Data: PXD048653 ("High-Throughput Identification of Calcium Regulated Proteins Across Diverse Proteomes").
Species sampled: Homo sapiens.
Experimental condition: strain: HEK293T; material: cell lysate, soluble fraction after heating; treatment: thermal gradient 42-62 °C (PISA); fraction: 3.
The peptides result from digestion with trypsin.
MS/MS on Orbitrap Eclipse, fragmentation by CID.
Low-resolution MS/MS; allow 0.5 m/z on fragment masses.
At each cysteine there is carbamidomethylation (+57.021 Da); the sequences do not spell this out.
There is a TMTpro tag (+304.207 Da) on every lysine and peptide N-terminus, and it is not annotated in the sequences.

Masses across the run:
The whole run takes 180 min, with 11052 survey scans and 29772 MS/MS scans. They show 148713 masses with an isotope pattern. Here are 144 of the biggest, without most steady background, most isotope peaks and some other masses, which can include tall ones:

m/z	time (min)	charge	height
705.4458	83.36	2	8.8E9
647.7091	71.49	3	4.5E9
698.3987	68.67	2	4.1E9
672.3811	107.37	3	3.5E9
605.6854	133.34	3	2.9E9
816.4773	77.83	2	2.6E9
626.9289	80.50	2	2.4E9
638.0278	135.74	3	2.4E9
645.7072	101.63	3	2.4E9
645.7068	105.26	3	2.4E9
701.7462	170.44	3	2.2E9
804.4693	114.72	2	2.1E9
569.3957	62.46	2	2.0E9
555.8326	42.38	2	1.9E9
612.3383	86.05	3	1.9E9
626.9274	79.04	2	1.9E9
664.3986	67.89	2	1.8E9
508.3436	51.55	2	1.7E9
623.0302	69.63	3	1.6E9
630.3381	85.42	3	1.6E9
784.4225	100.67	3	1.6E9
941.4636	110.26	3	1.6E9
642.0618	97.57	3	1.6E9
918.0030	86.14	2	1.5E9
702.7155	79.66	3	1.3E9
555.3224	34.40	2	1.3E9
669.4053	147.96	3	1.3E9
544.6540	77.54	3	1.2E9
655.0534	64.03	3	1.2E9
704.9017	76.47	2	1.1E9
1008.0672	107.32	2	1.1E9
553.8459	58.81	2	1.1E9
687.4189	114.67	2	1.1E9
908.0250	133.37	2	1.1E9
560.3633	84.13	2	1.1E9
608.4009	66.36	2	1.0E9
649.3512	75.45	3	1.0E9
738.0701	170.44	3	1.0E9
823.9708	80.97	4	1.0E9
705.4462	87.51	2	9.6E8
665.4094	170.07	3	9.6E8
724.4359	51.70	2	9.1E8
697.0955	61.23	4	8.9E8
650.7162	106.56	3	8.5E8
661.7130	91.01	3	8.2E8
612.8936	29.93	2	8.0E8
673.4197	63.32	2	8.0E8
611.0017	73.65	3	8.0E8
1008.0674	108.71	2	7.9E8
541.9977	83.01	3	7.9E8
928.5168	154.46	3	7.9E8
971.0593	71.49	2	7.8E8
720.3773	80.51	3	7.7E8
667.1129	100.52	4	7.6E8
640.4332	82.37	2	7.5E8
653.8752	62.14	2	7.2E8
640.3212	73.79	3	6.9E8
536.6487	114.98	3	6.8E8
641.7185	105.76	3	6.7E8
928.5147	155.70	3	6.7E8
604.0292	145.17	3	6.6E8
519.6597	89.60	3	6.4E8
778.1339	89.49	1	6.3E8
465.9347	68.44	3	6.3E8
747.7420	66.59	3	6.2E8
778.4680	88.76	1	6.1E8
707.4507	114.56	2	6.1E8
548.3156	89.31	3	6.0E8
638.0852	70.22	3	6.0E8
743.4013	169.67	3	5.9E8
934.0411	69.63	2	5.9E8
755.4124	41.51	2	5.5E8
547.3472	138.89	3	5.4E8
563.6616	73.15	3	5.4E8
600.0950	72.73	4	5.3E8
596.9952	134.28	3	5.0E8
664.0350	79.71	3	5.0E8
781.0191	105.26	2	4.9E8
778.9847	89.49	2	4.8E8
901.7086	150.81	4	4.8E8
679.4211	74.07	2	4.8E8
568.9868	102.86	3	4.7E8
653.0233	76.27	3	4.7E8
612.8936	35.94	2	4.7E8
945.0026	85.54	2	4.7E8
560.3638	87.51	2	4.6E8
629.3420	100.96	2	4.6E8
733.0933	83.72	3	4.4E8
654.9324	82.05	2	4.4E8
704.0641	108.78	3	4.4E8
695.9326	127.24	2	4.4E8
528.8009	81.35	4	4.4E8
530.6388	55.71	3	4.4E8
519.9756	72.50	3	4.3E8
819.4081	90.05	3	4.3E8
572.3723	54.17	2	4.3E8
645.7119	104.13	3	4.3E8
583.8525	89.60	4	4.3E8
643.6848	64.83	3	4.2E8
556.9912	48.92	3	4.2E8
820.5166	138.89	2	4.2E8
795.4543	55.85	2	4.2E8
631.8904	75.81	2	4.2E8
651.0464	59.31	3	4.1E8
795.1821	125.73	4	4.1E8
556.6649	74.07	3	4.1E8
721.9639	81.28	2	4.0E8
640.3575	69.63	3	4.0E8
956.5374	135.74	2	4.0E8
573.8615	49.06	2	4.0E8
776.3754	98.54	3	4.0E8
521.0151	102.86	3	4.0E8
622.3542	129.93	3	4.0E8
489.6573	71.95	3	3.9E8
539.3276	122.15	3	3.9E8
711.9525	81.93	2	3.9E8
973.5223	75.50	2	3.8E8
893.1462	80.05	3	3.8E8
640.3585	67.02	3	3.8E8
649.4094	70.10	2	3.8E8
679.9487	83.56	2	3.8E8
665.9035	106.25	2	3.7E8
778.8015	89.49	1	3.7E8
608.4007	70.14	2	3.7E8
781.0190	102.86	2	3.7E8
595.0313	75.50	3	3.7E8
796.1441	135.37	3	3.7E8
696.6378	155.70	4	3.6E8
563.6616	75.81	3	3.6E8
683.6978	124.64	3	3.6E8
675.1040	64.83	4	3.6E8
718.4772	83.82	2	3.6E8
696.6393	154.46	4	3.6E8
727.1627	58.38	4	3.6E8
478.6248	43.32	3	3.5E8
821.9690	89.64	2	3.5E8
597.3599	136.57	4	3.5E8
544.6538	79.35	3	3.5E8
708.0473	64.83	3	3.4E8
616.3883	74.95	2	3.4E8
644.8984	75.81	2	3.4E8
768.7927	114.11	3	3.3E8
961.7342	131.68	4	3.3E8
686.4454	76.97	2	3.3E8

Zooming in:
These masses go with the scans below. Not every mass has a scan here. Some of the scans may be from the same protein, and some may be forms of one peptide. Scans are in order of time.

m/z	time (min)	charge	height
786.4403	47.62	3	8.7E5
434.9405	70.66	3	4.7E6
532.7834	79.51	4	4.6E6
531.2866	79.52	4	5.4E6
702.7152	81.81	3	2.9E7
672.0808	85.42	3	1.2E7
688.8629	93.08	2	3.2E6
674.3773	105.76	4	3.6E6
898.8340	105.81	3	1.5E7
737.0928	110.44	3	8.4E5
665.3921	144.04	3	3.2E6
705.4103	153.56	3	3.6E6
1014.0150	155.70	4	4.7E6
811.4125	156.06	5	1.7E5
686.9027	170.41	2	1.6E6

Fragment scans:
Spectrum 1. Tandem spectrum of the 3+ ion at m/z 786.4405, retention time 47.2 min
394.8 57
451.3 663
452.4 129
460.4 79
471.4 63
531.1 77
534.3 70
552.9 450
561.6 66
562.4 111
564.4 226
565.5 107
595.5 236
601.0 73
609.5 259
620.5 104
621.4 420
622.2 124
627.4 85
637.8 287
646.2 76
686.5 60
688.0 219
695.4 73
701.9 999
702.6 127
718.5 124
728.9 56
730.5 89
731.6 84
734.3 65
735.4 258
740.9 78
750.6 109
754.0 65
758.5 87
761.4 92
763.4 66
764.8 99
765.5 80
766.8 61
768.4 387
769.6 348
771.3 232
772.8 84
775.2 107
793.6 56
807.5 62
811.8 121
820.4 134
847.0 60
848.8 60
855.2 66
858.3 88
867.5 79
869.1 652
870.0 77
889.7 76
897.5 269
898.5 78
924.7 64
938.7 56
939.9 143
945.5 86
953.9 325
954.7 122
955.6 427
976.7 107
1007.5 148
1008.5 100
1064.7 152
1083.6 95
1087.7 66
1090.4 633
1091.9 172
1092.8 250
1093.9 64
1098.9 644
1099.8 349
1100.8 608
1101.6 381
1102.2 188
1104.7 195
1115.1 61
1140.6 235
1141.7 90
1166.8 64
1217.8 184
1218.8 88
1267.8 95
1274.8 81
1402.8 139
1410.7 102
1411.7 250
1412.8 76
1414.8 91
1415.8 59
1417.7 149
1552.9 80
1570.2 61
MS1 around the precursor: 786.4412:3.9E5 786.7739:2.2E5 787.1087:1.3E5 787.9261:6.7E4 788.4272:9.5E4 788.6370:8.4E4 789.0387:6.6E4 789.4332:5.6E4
Ranked matches:
1) RTPESTQIGQYGNGLK, 0.98
Protein: ATPase MORC2 (MORC2, Q9Y6X9)
Ion assignments: b10++ (701.9) | y1 (451.3) | b13++ (869.1) | b7++ (552.9) | y6 (955.6) | y3 (621.4) | b15++ (953.9) | b9++ (637.8) | b14++ (897.5) | b8++ (609.5) | y4 (735.4) | y8 (1140.6) | y2 (564.4) | b7 (1104.7) | b8 (1217.8) | b10 (1402.8) | y1 isotope (452.4) | b12++ (811.8) | b2 (562.4) | y2 isotope (565.5) | b6 (976.7) | y7 (1083.6) | y8 isotope (1141.7) | b8 isotope (1218.8) | y9++ (627.4) | b9 (1274.8) | a2 (534.3) | b4++ (394.8)

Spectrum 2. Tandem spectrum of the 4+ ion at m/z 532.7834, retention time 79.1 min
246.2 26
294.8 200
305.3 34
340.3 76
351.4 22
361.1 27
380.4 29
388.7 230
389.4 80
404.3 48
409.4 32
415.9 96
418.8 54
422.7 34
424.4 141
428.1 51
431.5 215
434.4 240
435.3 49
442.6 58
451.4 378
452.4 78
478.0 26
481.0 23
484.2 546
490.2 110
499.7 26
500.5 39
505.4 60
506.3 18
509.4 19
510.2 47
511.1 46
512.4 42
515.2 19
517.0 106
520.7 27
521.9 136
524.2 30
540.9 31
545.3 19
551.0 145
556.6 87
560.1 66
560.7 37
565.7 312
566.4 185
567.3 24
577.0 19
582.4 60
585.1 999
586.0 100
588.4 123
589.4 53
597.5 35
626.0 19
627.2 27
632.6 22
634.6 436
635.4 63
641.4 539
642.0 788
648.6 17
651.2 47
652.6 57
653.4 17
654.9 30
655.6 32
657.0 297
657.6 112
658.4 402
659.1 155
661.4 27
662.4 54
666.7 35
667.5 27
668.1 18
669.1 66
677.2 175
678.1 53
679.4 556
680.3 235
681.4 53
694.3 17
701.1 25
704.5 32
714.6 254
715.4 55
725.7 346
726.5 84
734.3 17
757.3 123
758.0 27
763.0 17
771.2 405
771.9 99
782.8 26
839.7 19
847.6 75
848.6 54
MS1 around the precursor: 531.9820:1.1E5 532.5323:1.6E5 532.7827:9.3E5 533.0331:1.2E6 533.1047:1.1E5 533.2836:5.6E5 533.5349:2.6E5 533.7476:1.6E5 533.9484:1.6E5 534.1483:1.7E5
Ranked matches:
1) EMNPALGIDCLHK, carrying a sodium ion in place of a proton (+21.982 Da) at an undetermined site, 0.90
Protein: T-complex protein 1 subunit epsilon (CCT5, P48643)
Ion assignments: y7++ (585.1) | b3 (679.4) | y10+++ (484.2) | y8++ (641.4) | b9++ (634.6) | b11++ (771.2) | y1 (451.4) | y10++ (725.7) | y12+++ or b8++ (565.7) | b10++ (714.6) | b1 (434.4) | b3 isotope (680.3) | y4++ (431.5) | y2++ (294.8) | y9++ (677.2) | b5++ (424.4) | y2 (588.4) | y6++ (556.6) | y1 isotope (452.4) | b5 (847.6) | b3-NH3 (662.4) | y2 isotope (589.4) | b1 isotope (435.3) | b3-H2O (661.4)

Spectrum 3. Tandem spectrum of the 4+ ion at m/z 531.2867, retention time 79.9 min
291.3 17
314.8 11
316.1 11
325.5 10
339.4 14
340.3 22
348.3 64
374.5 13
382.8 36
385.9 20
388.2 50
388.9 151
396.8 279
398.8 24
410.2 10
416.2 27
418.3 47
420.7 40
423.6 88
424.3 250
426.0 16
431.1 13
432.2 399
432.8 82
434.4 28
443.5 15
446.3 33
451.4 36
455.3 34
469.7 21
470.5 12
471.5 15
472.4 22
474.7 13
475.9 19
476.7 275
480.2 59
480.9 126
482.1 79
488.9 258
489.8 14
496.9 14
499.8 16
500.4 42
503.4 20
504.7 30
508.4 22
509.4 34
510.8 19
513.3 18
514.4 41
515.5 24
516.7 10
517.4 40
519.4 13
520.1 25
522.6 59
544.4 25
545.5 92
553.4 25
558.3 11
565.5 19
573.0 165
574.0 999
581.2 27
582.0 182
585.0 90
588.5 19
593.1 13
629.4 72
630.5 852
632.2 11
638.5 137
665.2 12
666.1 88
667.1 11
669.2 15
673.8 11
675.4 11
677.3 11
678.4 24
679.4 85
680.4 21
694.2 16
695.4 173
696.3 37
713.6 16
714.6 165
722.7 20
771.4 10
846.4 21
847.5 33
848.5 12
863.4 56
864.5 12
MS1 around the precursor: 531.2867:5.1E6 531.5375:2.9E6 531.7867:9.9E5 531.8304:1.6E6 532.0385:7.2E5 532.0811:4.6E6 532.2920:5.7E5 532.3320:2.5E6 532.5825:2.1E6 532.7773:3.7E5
Ranked matches:
1) EM(ox)NPALGIDCLHK, 0.99
Protein: T-complex protein 1 subunit epsilon (CCT5, P48643)
Ion assignments: y7++ or b8++ (574.0) | y8++ (630.5) | b5++ (432.2) | b4++ (396.8) | y10+++ (476.7) | b6++ or y5++ (488.9) | b3 (695.4) | y10++ (714.6) | y6++ (545.5) | y9++ (666.1) | b5 (863.4) | b3 isotope (696.3) | y1 (451.4) | b2 (581.2) | b5-NH3 (846.4) | b5 isotope (864.5)

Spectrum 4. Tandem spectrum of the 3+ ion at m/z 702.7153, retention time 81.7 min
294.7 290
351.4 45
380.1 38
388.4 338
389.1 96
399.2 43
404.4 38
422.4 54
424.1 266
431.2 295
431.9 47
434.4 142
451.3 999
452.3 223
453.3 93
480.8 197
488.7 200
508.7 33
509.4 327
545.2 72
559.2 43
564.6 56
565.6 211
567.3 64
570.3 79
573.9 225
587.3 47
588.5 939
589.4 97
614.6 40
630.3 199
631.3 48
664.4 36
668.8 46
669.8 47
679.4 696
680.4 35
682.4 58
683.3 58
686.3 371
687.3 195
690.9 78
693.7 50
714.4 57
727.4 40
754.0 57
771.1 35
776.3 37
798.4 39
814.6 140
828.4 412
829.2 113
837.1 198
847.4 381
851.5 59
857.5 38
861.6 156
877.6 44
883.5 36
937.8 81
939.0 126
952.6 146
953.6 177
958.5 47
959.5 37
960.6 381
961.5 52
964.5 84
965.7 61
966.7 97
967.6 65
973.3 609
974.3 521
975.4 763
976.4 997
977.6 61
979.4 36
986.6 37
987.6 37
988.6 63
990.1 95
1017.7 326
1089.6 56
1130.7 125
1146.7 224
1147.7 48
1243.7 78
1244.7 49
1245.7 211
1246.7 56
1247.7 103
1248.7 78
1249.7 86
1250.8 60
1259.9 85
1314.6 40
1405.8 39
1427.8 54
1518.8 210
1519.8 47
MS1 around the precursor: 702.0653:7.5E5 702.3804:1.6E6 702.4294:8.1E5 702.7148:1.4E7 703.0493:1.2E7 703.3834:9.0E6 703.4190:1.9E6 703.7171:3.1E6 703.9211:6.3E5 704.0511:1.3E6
Against scan 3, the neutral mass is about 15.99 Da lighter. Shared peaks include scan 3's y1, y8++ and y10++. Shifted by that mass: that scan's b3 to 679.4, b5 to 847.4.
Ranked matches:
1) EMNPALGIDCLHK, 0.99
Protein: T-complex protein 1 subunit epsilon (CCT5, P48643)
Ion assignments: y1 (451.3) | y5 (976.4) | y2 (588.5) | b3 (679.4) | b12++ (828.4) | b5 (847.4) | b6 (960.6) | b7++ (509.4) | b7 (1017.7) | y2++ (294.7) | y7++ (573.9) | y7 (1146.7) | y1 isotope (452.3) | b9 (1245.7) | b11 (1518.8) | y8++ (630.3) | y12++ (837.1) | b6++ (480.8) | y4 (861.6) | b1 or y1-NH3 (434.4) | b8 (1130.7) | y2 isotope (589.4) | y8 (1259.9) | y5 isotope (977.6) | y10++ (714.4) | b9 isotope (1246.7) | y6 (1089.6) | y10 (1427.8) | b6 isotope (961.5) | y7 isotope (1147.7) | b11 isotope (1519.8) | y3++ (351.4) | b10 (1405.8) | b3 isotope (680.4)

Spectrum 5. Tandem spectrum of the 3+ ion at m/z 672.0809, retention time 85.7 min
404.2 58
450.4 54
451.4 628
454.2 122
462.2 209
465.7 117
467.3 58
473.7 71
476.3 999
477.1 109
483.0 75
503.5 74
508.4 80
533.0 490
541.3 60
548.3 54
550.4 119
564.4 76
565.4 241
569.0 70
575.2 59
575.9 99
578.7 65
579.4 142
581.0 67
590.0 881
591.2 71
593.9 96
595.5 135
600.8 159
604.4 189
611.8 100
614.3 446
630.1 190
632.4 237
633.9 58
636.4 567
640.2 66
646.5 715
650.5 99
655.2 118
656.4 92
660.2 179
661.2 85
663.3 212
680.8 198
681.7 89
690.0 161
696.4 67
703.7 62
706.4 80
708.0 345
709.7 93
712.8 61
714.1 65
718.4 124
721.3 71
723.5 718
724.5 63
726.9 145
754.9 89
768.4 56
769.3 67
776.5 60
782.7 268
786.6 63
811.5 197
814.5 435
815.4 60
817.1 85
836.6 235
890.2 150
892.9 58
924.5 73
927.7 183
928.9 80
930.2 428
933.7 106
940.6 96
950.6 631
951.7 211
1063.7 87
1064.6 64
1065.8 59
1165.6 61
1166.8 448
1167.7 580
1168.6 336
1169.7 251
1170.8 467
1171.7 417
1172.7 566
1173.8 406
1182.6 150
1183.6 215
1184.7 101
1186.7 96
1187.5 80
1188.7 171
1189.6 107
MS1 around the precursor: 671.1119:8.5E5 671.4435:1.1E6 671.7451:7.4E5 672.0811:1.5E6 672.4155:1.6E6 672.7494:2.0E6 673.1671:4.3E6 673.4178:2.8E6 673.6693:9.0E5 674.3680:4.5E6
Ranked matches:
1) VVTPLHINLSGQK, 0.99
Protein: Disks large homolog 5 (DLG5, Q8TDM6)
Ion assignments: b8++ (590.0) | y4 (723.5) | b9++ (646.5) | y6 (950.6) | y1 (451.4) | y3 (636.4) | b7++ (533.0) | b5 (814.5) | b12++ (782.7) | y5 (836.6) | b3 (604.4) | b10++ (690.0) | y8++ (600.8) | y2 (579.4) | b11++ (718.4) | y7 (1063.7) | y4-NH3 or y10++ (706.4) | b2 (503.5) | y4 isotope (724.5) | a5 (786.6) | b5 isotope (815.4)

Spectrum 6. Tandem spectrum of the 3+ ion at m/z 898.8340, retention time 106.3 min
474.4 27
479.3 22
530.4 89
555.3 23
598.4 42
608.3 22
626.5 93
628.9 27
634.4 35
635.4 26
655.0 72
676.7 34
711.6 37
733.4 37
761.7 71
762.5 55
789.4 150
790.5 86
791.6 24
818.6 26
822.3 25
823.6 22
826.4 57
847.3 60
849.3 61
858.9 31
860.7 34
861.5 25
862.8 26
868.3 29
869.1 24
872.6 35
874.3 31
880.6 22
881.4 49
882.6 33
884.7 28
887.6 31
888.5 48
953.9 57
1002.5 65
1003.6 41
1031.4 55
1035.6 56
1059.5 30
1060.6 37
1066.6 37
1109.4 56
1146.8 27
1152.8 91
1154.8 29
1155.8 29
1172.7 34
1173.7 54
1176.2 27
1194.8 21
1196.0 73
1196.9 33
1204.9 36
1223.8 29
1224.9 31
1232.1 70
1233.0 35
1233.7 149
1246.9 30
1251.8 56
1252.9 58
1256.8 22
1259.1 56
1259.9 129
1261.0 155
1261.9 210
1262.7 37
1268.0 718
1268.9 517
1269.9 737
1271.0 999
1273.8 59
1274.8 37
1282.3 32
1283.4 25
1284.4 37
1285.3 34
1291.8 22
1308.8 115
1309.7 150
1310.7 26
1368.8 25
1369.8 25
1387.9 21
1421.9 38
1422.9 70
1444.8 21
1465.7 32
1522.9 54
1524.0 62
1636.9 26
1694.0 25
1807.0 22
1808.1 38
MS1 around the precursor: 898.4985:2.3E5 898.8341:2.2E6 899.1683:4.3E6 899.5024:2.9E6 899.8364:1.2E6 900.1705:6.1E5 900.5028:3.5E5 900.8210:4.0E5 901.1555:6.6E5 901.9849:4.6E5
Ranked matches:
1) SSFYVNGLTLGGQKCSVIR, 0.99
Protein: Profilin-1 (PFN1, P07737)
Ion assignments: b18++ (1261.0) | b4 (789.4) | y8-H2O (1233.7) | y9 (1308.8) | b3 (626.5) | b7++ (530.4) | b4 isotope (790.5) | y9++ (655.0) | b6 (1002.5) | y11 isotope (1524.0) | b9 (1273.8) | y8 (1251.8) | y11 (1522.9) | b5 (888.5) | b6 isotope (1003.6) | y10 (1421.9) | y6 (1066.6) | b9 isotope (1274.8) | y10++ (711.6) | y5 (634.4) | b8 (1172.7) | b7 (1059.5) | y4 (474.4) | y12++ (818.6) | b3-H2O (608.3) | y14 (1807.0) | b2 (479.3) | y7 (1194.8)

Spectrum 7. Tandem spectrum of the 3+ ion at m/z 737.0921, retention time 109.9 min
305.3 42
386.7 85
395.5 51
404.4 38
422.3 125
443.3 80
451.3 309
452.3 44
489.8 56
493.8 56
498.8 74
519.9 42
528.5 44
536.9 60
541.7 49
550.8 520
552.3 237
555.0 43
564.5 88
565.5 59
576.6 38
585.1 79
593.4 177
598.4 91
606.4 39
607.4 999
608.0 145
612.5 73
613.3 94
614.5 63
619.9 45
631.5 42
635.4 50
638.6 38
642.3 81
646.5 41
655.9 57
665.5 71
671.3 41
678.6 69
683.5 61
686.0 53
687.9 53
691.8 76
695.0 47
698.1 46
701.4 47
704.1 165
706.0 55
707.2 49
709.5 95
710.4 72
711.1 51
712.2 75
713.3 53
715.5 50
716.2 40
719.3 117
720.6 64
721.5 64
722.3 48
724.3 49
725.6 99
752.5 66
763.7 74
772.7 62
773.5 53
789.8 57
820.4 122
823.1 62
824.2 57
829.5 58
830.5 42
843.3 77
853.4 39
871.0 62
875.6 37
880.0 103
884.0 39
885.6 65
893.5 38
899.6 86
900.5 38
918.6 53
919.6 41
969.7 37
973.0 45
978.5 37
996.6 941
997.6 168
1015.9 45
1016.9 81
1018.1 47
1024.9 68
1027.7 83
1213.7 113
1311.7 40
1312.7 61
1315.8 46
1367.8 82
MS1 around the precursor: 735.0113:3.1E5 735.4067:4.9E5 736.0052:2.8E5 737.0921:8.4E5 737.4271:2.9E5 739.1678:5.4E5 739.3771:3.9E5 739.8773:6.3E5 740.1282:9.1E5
Ranked matches:
1) VCAHITNIPFSITK, 0.99
Protein: RNA-binding protein 12 (RBM12, Q9NTZ6)
Ion assignments: a3 or b8++ (607.4) | y6 (996.6) | b7++ (550.8) | y1 (451.3) | y2 (552.3) | y6 isotope (997.6) | b12-H2O++ (820.4) | y10++ (719.3) | b8 (1213.7) | b13++ (880.0) | b8-H2O++ (598.4) | b2 (564.5) | y5 (899.6) | b4++ (386.7) | b5++ (443.3) | y8++ (612.5) | y3 (665.5) | y4 (752.5) | b5 (885.6) | b12++ (829.5) | b9++ (655.9) | b3 (635.4) | y1 isotope (452.3) | b1 (404.4) | y5 isotope (900.5)

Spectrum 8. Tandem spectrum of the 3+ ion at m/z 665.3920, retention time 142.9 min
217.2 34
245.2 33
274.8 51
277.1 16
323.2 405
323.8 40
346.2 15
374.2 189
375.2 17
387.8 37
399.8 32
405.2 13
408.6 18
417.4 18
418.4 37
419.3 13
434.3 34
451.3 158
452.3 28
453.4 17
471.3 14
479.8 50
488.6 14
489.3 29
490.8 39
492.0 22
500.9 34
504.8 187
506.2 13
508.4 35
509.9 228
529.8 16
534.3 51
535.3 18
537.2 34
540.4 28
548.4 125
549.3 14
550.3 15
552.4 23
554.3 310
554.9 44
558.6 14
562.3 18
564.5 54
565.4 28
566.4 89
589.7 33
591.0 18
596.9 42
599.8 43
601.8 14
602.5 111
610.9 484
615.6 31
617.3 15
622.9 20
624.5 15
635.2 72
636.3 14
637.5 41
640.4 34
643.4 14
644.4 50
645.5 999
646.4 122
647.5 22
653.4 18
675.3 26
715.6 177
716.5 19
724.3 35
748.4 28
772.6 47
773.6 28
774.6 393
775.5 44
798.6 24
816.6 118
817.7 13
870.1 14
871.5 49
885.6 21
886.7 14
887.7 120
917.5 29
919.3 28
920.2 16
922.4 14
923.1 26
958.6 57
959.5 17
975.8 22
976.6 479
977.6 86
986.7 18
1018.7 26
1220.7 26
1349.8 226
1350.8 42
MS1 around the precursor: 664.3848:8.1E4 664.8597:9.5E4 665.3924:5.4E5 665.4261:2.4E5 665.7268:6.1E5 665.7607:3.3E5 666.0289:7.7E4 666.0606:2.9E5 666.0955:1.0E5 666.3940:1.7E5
Ranked matches:
1) IAILTCPFEPPK, 0.99
Protein: T-complex protein 1 subunit epsilon (CCT5, P48643)
Ion assignments: y3 (645.5) | b8++ (610.9) | b6 (976.6) | y3++ (323.2) | y4 (774.6) | y6++ (509.9) | b9 (1349.8) | b4 (715.6) | y1 (451.3) | y2 (548.4) | y3 isotope (646.4) | b5 (816.6) | b3 (602.5) | b6 isotope (977.6) | b6-H2O (958.6) | y2++ (274.8) | b6-H2O++ (479.8) | b11++ (772.6) | y4 isotope (775.5) | b9 isotope (1350.8) | y4++ (387.8) | b1 (418.4) | y8++ (640.4) | y1-NH3 (434.3) | y1 isotope (452.3) | b8 (1220.7) | y6 (1018.7) | b5-H2O (798.6) | b4 isotope (716.5) | b6-H2O isotope (959.5) | y2 isotope (549.3) | b5 isotope (817.7) | b1 isotope (419.3)

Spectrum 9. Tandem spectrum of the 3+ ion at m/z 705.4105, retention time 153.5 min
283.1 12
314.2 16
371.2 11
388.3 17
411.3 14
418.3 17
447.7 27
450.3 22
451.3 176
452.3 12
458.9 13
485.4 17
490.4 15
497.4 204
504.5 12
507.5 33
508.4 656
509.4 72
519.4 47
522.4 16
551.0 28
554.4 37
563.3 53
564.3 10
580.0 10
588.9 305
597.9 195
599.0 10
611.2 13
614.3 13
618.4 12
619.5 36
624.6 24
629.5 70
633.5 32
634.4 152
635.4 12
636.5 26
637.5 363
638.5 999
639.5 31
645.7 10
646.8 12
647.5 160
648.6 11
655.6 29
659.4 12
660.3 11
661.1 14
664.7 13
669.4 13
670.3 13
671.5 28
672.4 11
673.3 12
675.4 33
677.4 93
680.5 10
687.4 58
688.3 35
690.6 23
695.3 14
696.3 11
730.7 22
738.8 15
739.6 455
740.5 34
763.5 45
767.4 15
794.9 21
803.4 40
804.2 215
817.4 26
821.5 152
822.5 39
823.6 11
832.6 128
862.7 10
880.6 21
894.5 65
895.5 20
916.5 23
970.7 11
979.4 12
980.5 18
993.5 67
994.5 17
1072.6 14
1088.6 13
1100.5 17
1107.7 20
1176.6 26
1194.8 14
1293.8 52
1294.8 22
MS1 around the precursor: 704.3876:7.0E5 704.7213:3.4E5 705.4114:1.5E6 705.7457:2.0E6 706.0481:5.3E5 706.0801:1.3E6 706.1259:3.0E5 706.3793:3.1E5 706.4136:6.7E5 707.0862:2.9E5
Ranked matches:
1) LTPFMVNSVLAEGK, 0.99
Protein: F-box DNA helicase 1 (FBH1, Q8NFZ0)
Ion assignments: b9-H2O++ (638.5) | y2 (508.4) | b11++ (739.6) | y3 (637.5) | b8-H2O++ (588.9) | b12++ (804.2) | b6++ (497.4) | b8++ (597.9) | y1 (451.3) | b9++ (647.5) | y5 (821.5) | b13++ (832.6) | y2 isotope (509.4) | b6 (993.5) | b5 (894.5) | b9 (1293.8) | b2 (519.4) | b4 (763.5) | y5 isotope (822.5) | b7++ (554.4) | y3-H2O (619.5) | b8-H2O (1176.6) | b9 isotope (1294.8) | b12-H2O++ (794.9) | b5 isotope (895.5) | b6 isotope (994.5) | y1 isotope (452.3)

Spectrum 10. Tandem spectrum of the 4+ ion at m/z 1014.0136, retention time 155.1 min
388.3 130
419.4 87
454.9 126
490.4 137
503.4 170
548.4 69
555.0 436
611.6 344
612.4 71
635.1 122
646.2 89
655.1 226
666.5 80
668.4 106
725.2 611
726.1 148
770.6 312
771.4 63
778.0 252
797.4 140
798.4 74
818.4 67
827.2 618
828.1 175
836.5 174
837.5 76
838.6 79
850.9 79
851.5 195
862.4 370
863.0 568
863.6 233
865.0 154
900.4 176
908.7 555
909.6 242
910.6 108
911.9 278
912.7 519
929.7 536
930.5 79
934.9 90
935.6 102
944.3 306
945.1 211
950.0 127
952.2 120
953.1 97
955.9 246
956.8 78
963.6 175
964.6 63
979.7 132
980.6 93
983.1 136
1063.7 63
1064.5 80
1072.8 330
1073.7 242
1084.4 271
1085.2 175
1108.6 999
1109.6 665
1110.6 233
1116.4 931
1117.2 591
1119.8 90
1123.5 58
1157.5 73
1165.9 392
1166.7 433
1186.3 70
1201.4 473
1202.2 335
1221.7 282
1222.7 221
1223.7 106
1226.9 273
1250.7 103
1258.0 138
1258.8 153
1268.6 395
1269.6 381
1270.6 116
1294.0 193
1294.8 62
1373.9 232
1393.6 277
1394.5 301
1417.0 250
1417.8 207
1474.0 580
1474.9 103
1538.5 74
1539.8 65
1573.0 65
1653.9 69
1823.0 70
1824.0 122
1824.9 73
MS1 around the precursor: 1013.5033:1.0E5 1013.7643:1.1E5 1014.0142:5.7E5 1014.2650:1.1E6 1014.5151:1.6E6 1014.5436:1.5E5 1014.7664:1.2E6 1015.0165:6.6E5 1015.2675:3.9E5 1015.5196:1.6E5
Ranked matches:
1) VVYGGGAAEISCALAVSQEADKCPTLEQYAMR, 0.99
Protein: T-complex protein 1 subunit epsilon (CCT5, P48643)
Ion assignments: y9 or b9 (1108.6) | y16++ (1116.4) | y12++ or b7 (908.7) | y18++ (1201.4) | y9++ or b9++ (555.0) | y10 (1268.6) | y17++ (1165.9) | y10 isotope (1269.6) | y20+++ or b15++ (862.4) | y15++ or y26+++ (1072.8) | y13++ (944.3) | b10 (1221.7) | b16++ (911.9) | b22++ (1393.6) | b19++ (1084.4) | y22++ (1417.0) | b17++ (955.9) | b10 isotope (1222.7) | b2 (503.4) | y6 (797.4) | y19++ (1258.0) | b8 (979.7) | b7++ (454.9) | y5 (668.4) | y10-H2O (1250.7) | b8 isotope (980.6) | b20++ (1119.8) | b6++ (419.4) | b3 (666.5) | y11++ (850.9) | b6 (837.5) | y6 isotope (798.4) | b16 (1823.0) | b13 (1539.8)

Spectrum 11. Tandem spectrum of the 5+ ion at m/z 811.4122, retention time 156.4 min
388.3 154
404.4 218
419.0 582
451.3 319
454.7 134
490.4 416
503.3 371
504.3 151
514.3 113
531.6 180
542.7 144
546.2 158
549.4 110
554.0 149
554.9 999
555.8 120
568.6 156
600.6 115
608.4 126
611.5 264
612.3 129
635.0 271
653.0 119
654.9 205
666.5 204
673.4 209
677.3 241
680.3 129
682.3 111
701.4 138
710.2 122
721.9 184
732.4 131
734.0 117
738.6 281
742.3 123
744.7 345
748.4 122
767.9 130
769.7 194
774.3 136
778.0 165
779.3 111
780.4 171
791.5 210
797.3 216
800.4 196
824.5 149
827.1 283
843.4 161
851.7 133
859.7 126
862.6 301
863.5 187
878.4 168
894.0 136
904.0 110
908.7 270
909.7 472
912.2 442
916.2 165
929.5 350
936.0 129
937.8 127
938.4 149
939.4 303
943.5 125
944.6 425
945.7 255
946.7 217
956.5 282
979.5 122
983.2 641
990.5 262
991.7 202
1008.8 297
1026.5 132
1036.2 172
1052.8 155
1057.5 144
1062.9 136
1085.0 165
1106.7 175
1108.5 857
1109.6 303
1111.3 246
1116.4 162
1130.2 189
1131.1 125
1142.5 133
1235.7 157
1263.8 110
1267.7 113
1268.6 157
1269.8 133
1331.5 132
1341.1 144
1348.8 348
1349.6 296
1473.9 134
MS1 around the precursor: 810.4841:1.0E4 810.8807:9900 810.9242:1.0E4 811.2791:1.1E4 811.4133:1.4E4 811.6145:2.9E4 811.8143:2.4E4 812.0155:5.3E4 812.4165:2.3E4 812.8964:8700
Same neutral mass as scan 10, at another charge. Shared peaks include that scan's b2, b3, b8, b16++, y6, y10 and y16++.
Ranked matches:
1) VVYGGGAAEISCALAVSQEADKCPTLEQYAMR, 0.99
Protein: T-complex protein 1 subunit epsilon (CCT5, P48643)
Ion assignments: y9++ or b9++ (554.9) | y9 or b9 (1108.5) | b16++ (912.2) | b8++ (490.4) | b2 (503.3) | y16+++ (744.7) | y20+++ or b15++ (862.6) | b1 (404.4) | y6 (797.3) | b3 (666.5) | b5 (780.4) | y16++ (1116.4) | y10 (1268.6) | b2 isotope (504.3) | b8 (979.5) | y6-H2O (779.3)

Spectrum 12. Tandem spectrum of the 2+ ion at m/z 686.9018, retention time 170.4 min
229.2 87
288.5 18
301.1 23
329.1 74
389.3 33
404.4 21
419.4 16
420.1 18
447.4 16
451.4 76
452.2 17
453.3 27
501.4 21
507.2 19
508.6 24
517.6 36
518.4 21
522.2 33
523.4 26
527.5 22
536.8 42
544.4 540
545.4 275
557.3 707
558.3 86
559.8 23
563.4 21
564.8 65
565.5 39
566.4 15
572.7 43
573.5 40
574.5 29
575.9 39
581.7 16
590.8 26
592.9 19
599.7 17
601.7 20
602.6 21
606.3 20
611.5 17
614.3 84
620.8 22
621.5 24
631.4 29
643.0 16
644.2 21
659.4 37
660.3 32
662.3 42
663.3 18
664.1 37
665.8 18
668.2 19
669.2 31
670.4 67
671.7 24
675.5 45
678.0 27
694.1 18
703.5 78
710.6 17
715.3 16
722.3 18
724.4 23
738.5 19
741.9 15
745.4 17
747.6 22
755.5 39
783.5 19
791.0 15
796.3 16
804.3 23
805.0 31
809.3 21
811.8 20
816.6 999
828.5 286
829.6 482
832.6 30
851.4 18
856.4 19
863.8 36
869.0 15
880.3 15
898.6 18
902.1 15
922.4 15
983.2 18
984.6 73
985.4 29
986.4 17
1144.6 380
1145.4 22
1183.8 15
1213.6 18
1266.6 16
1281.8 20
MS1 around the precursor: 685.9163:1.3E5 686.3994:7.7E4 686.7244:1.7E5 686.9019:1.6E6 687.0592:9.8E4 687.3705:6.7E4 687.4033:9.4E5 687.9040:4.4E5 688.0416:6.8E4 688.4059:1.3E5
Ranked matches:
1) VLWIPACPL, 0.98
Protein: Disks large homolog 5 (DLG5, Q8TDM6)
Ion assignments: b4 (816.6) | y5 (557.3) | b7 (1144.6) | y2 (229.2) | y5 isotope (558.3) | b3 (703.5) | b6 (984.6) | y6 (670.4) | a3 (675.5) | y3 (389.3) | parent-H2O++ (678.0) | b7 isotope (1145.4) | b1 (404.4)

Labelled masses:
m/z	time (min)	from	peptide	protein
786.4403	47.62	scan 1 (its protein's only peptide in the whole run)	RTPESTQIGQYGNGLK	MORC2 (rests on one peptide)
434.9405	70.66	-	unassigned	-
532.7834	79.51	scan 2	EMNPALGIDCLHK with a sodium ion in place of a proton (+21.982 Da) (unlocalised)	CCT5
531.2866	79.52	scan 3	EM(ox)NPALGIDCLHK	CCT5
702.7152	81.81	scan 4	EMNPALGIDCLHK	CCT5
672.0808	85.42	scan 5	VVTPLHINLSGQK	DLG5
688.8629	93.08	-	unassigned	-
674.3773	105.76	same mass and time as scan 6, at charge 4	SSFYVNGLTLGGQKCSVIR	PFN1
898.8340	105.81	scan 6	SSFYVNGLTLGGQKCSVIR	PFN1
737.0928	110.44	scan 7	VCAHITNIPFSITK	RBM12
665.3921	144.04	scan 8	IAILTCPFEPPK	CCT5
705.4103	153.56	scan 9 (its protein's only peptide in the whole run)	LTPFMVNSVLAEGK	FBH1 (rests on one peptide)
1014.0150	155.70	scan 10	VVYGGGAAEISCALAVSQEADKCPTLEQYAMR	CCT5
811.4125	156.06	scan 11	VVYGGGAAEISCALAVSQEADKCPTLEQYAMR	CCT5
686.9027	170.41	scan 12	VLWIPACPL	DLG5

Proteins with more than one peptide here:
- Scans 2, 3, 4, 8, 10 and 11: 3 peptides of T-complex protein 1 subunit epsilon (CCT5, P48643). These scans cover residues 248-259, 418-449 and 484-496 of its 541 residues.
- Scans 5 and 12: 2 peptides of Disks large homolog 5 (DLG5, Q8TDM6). These scans cover residues 716-728 and 1911-1919 of its 1919 residues.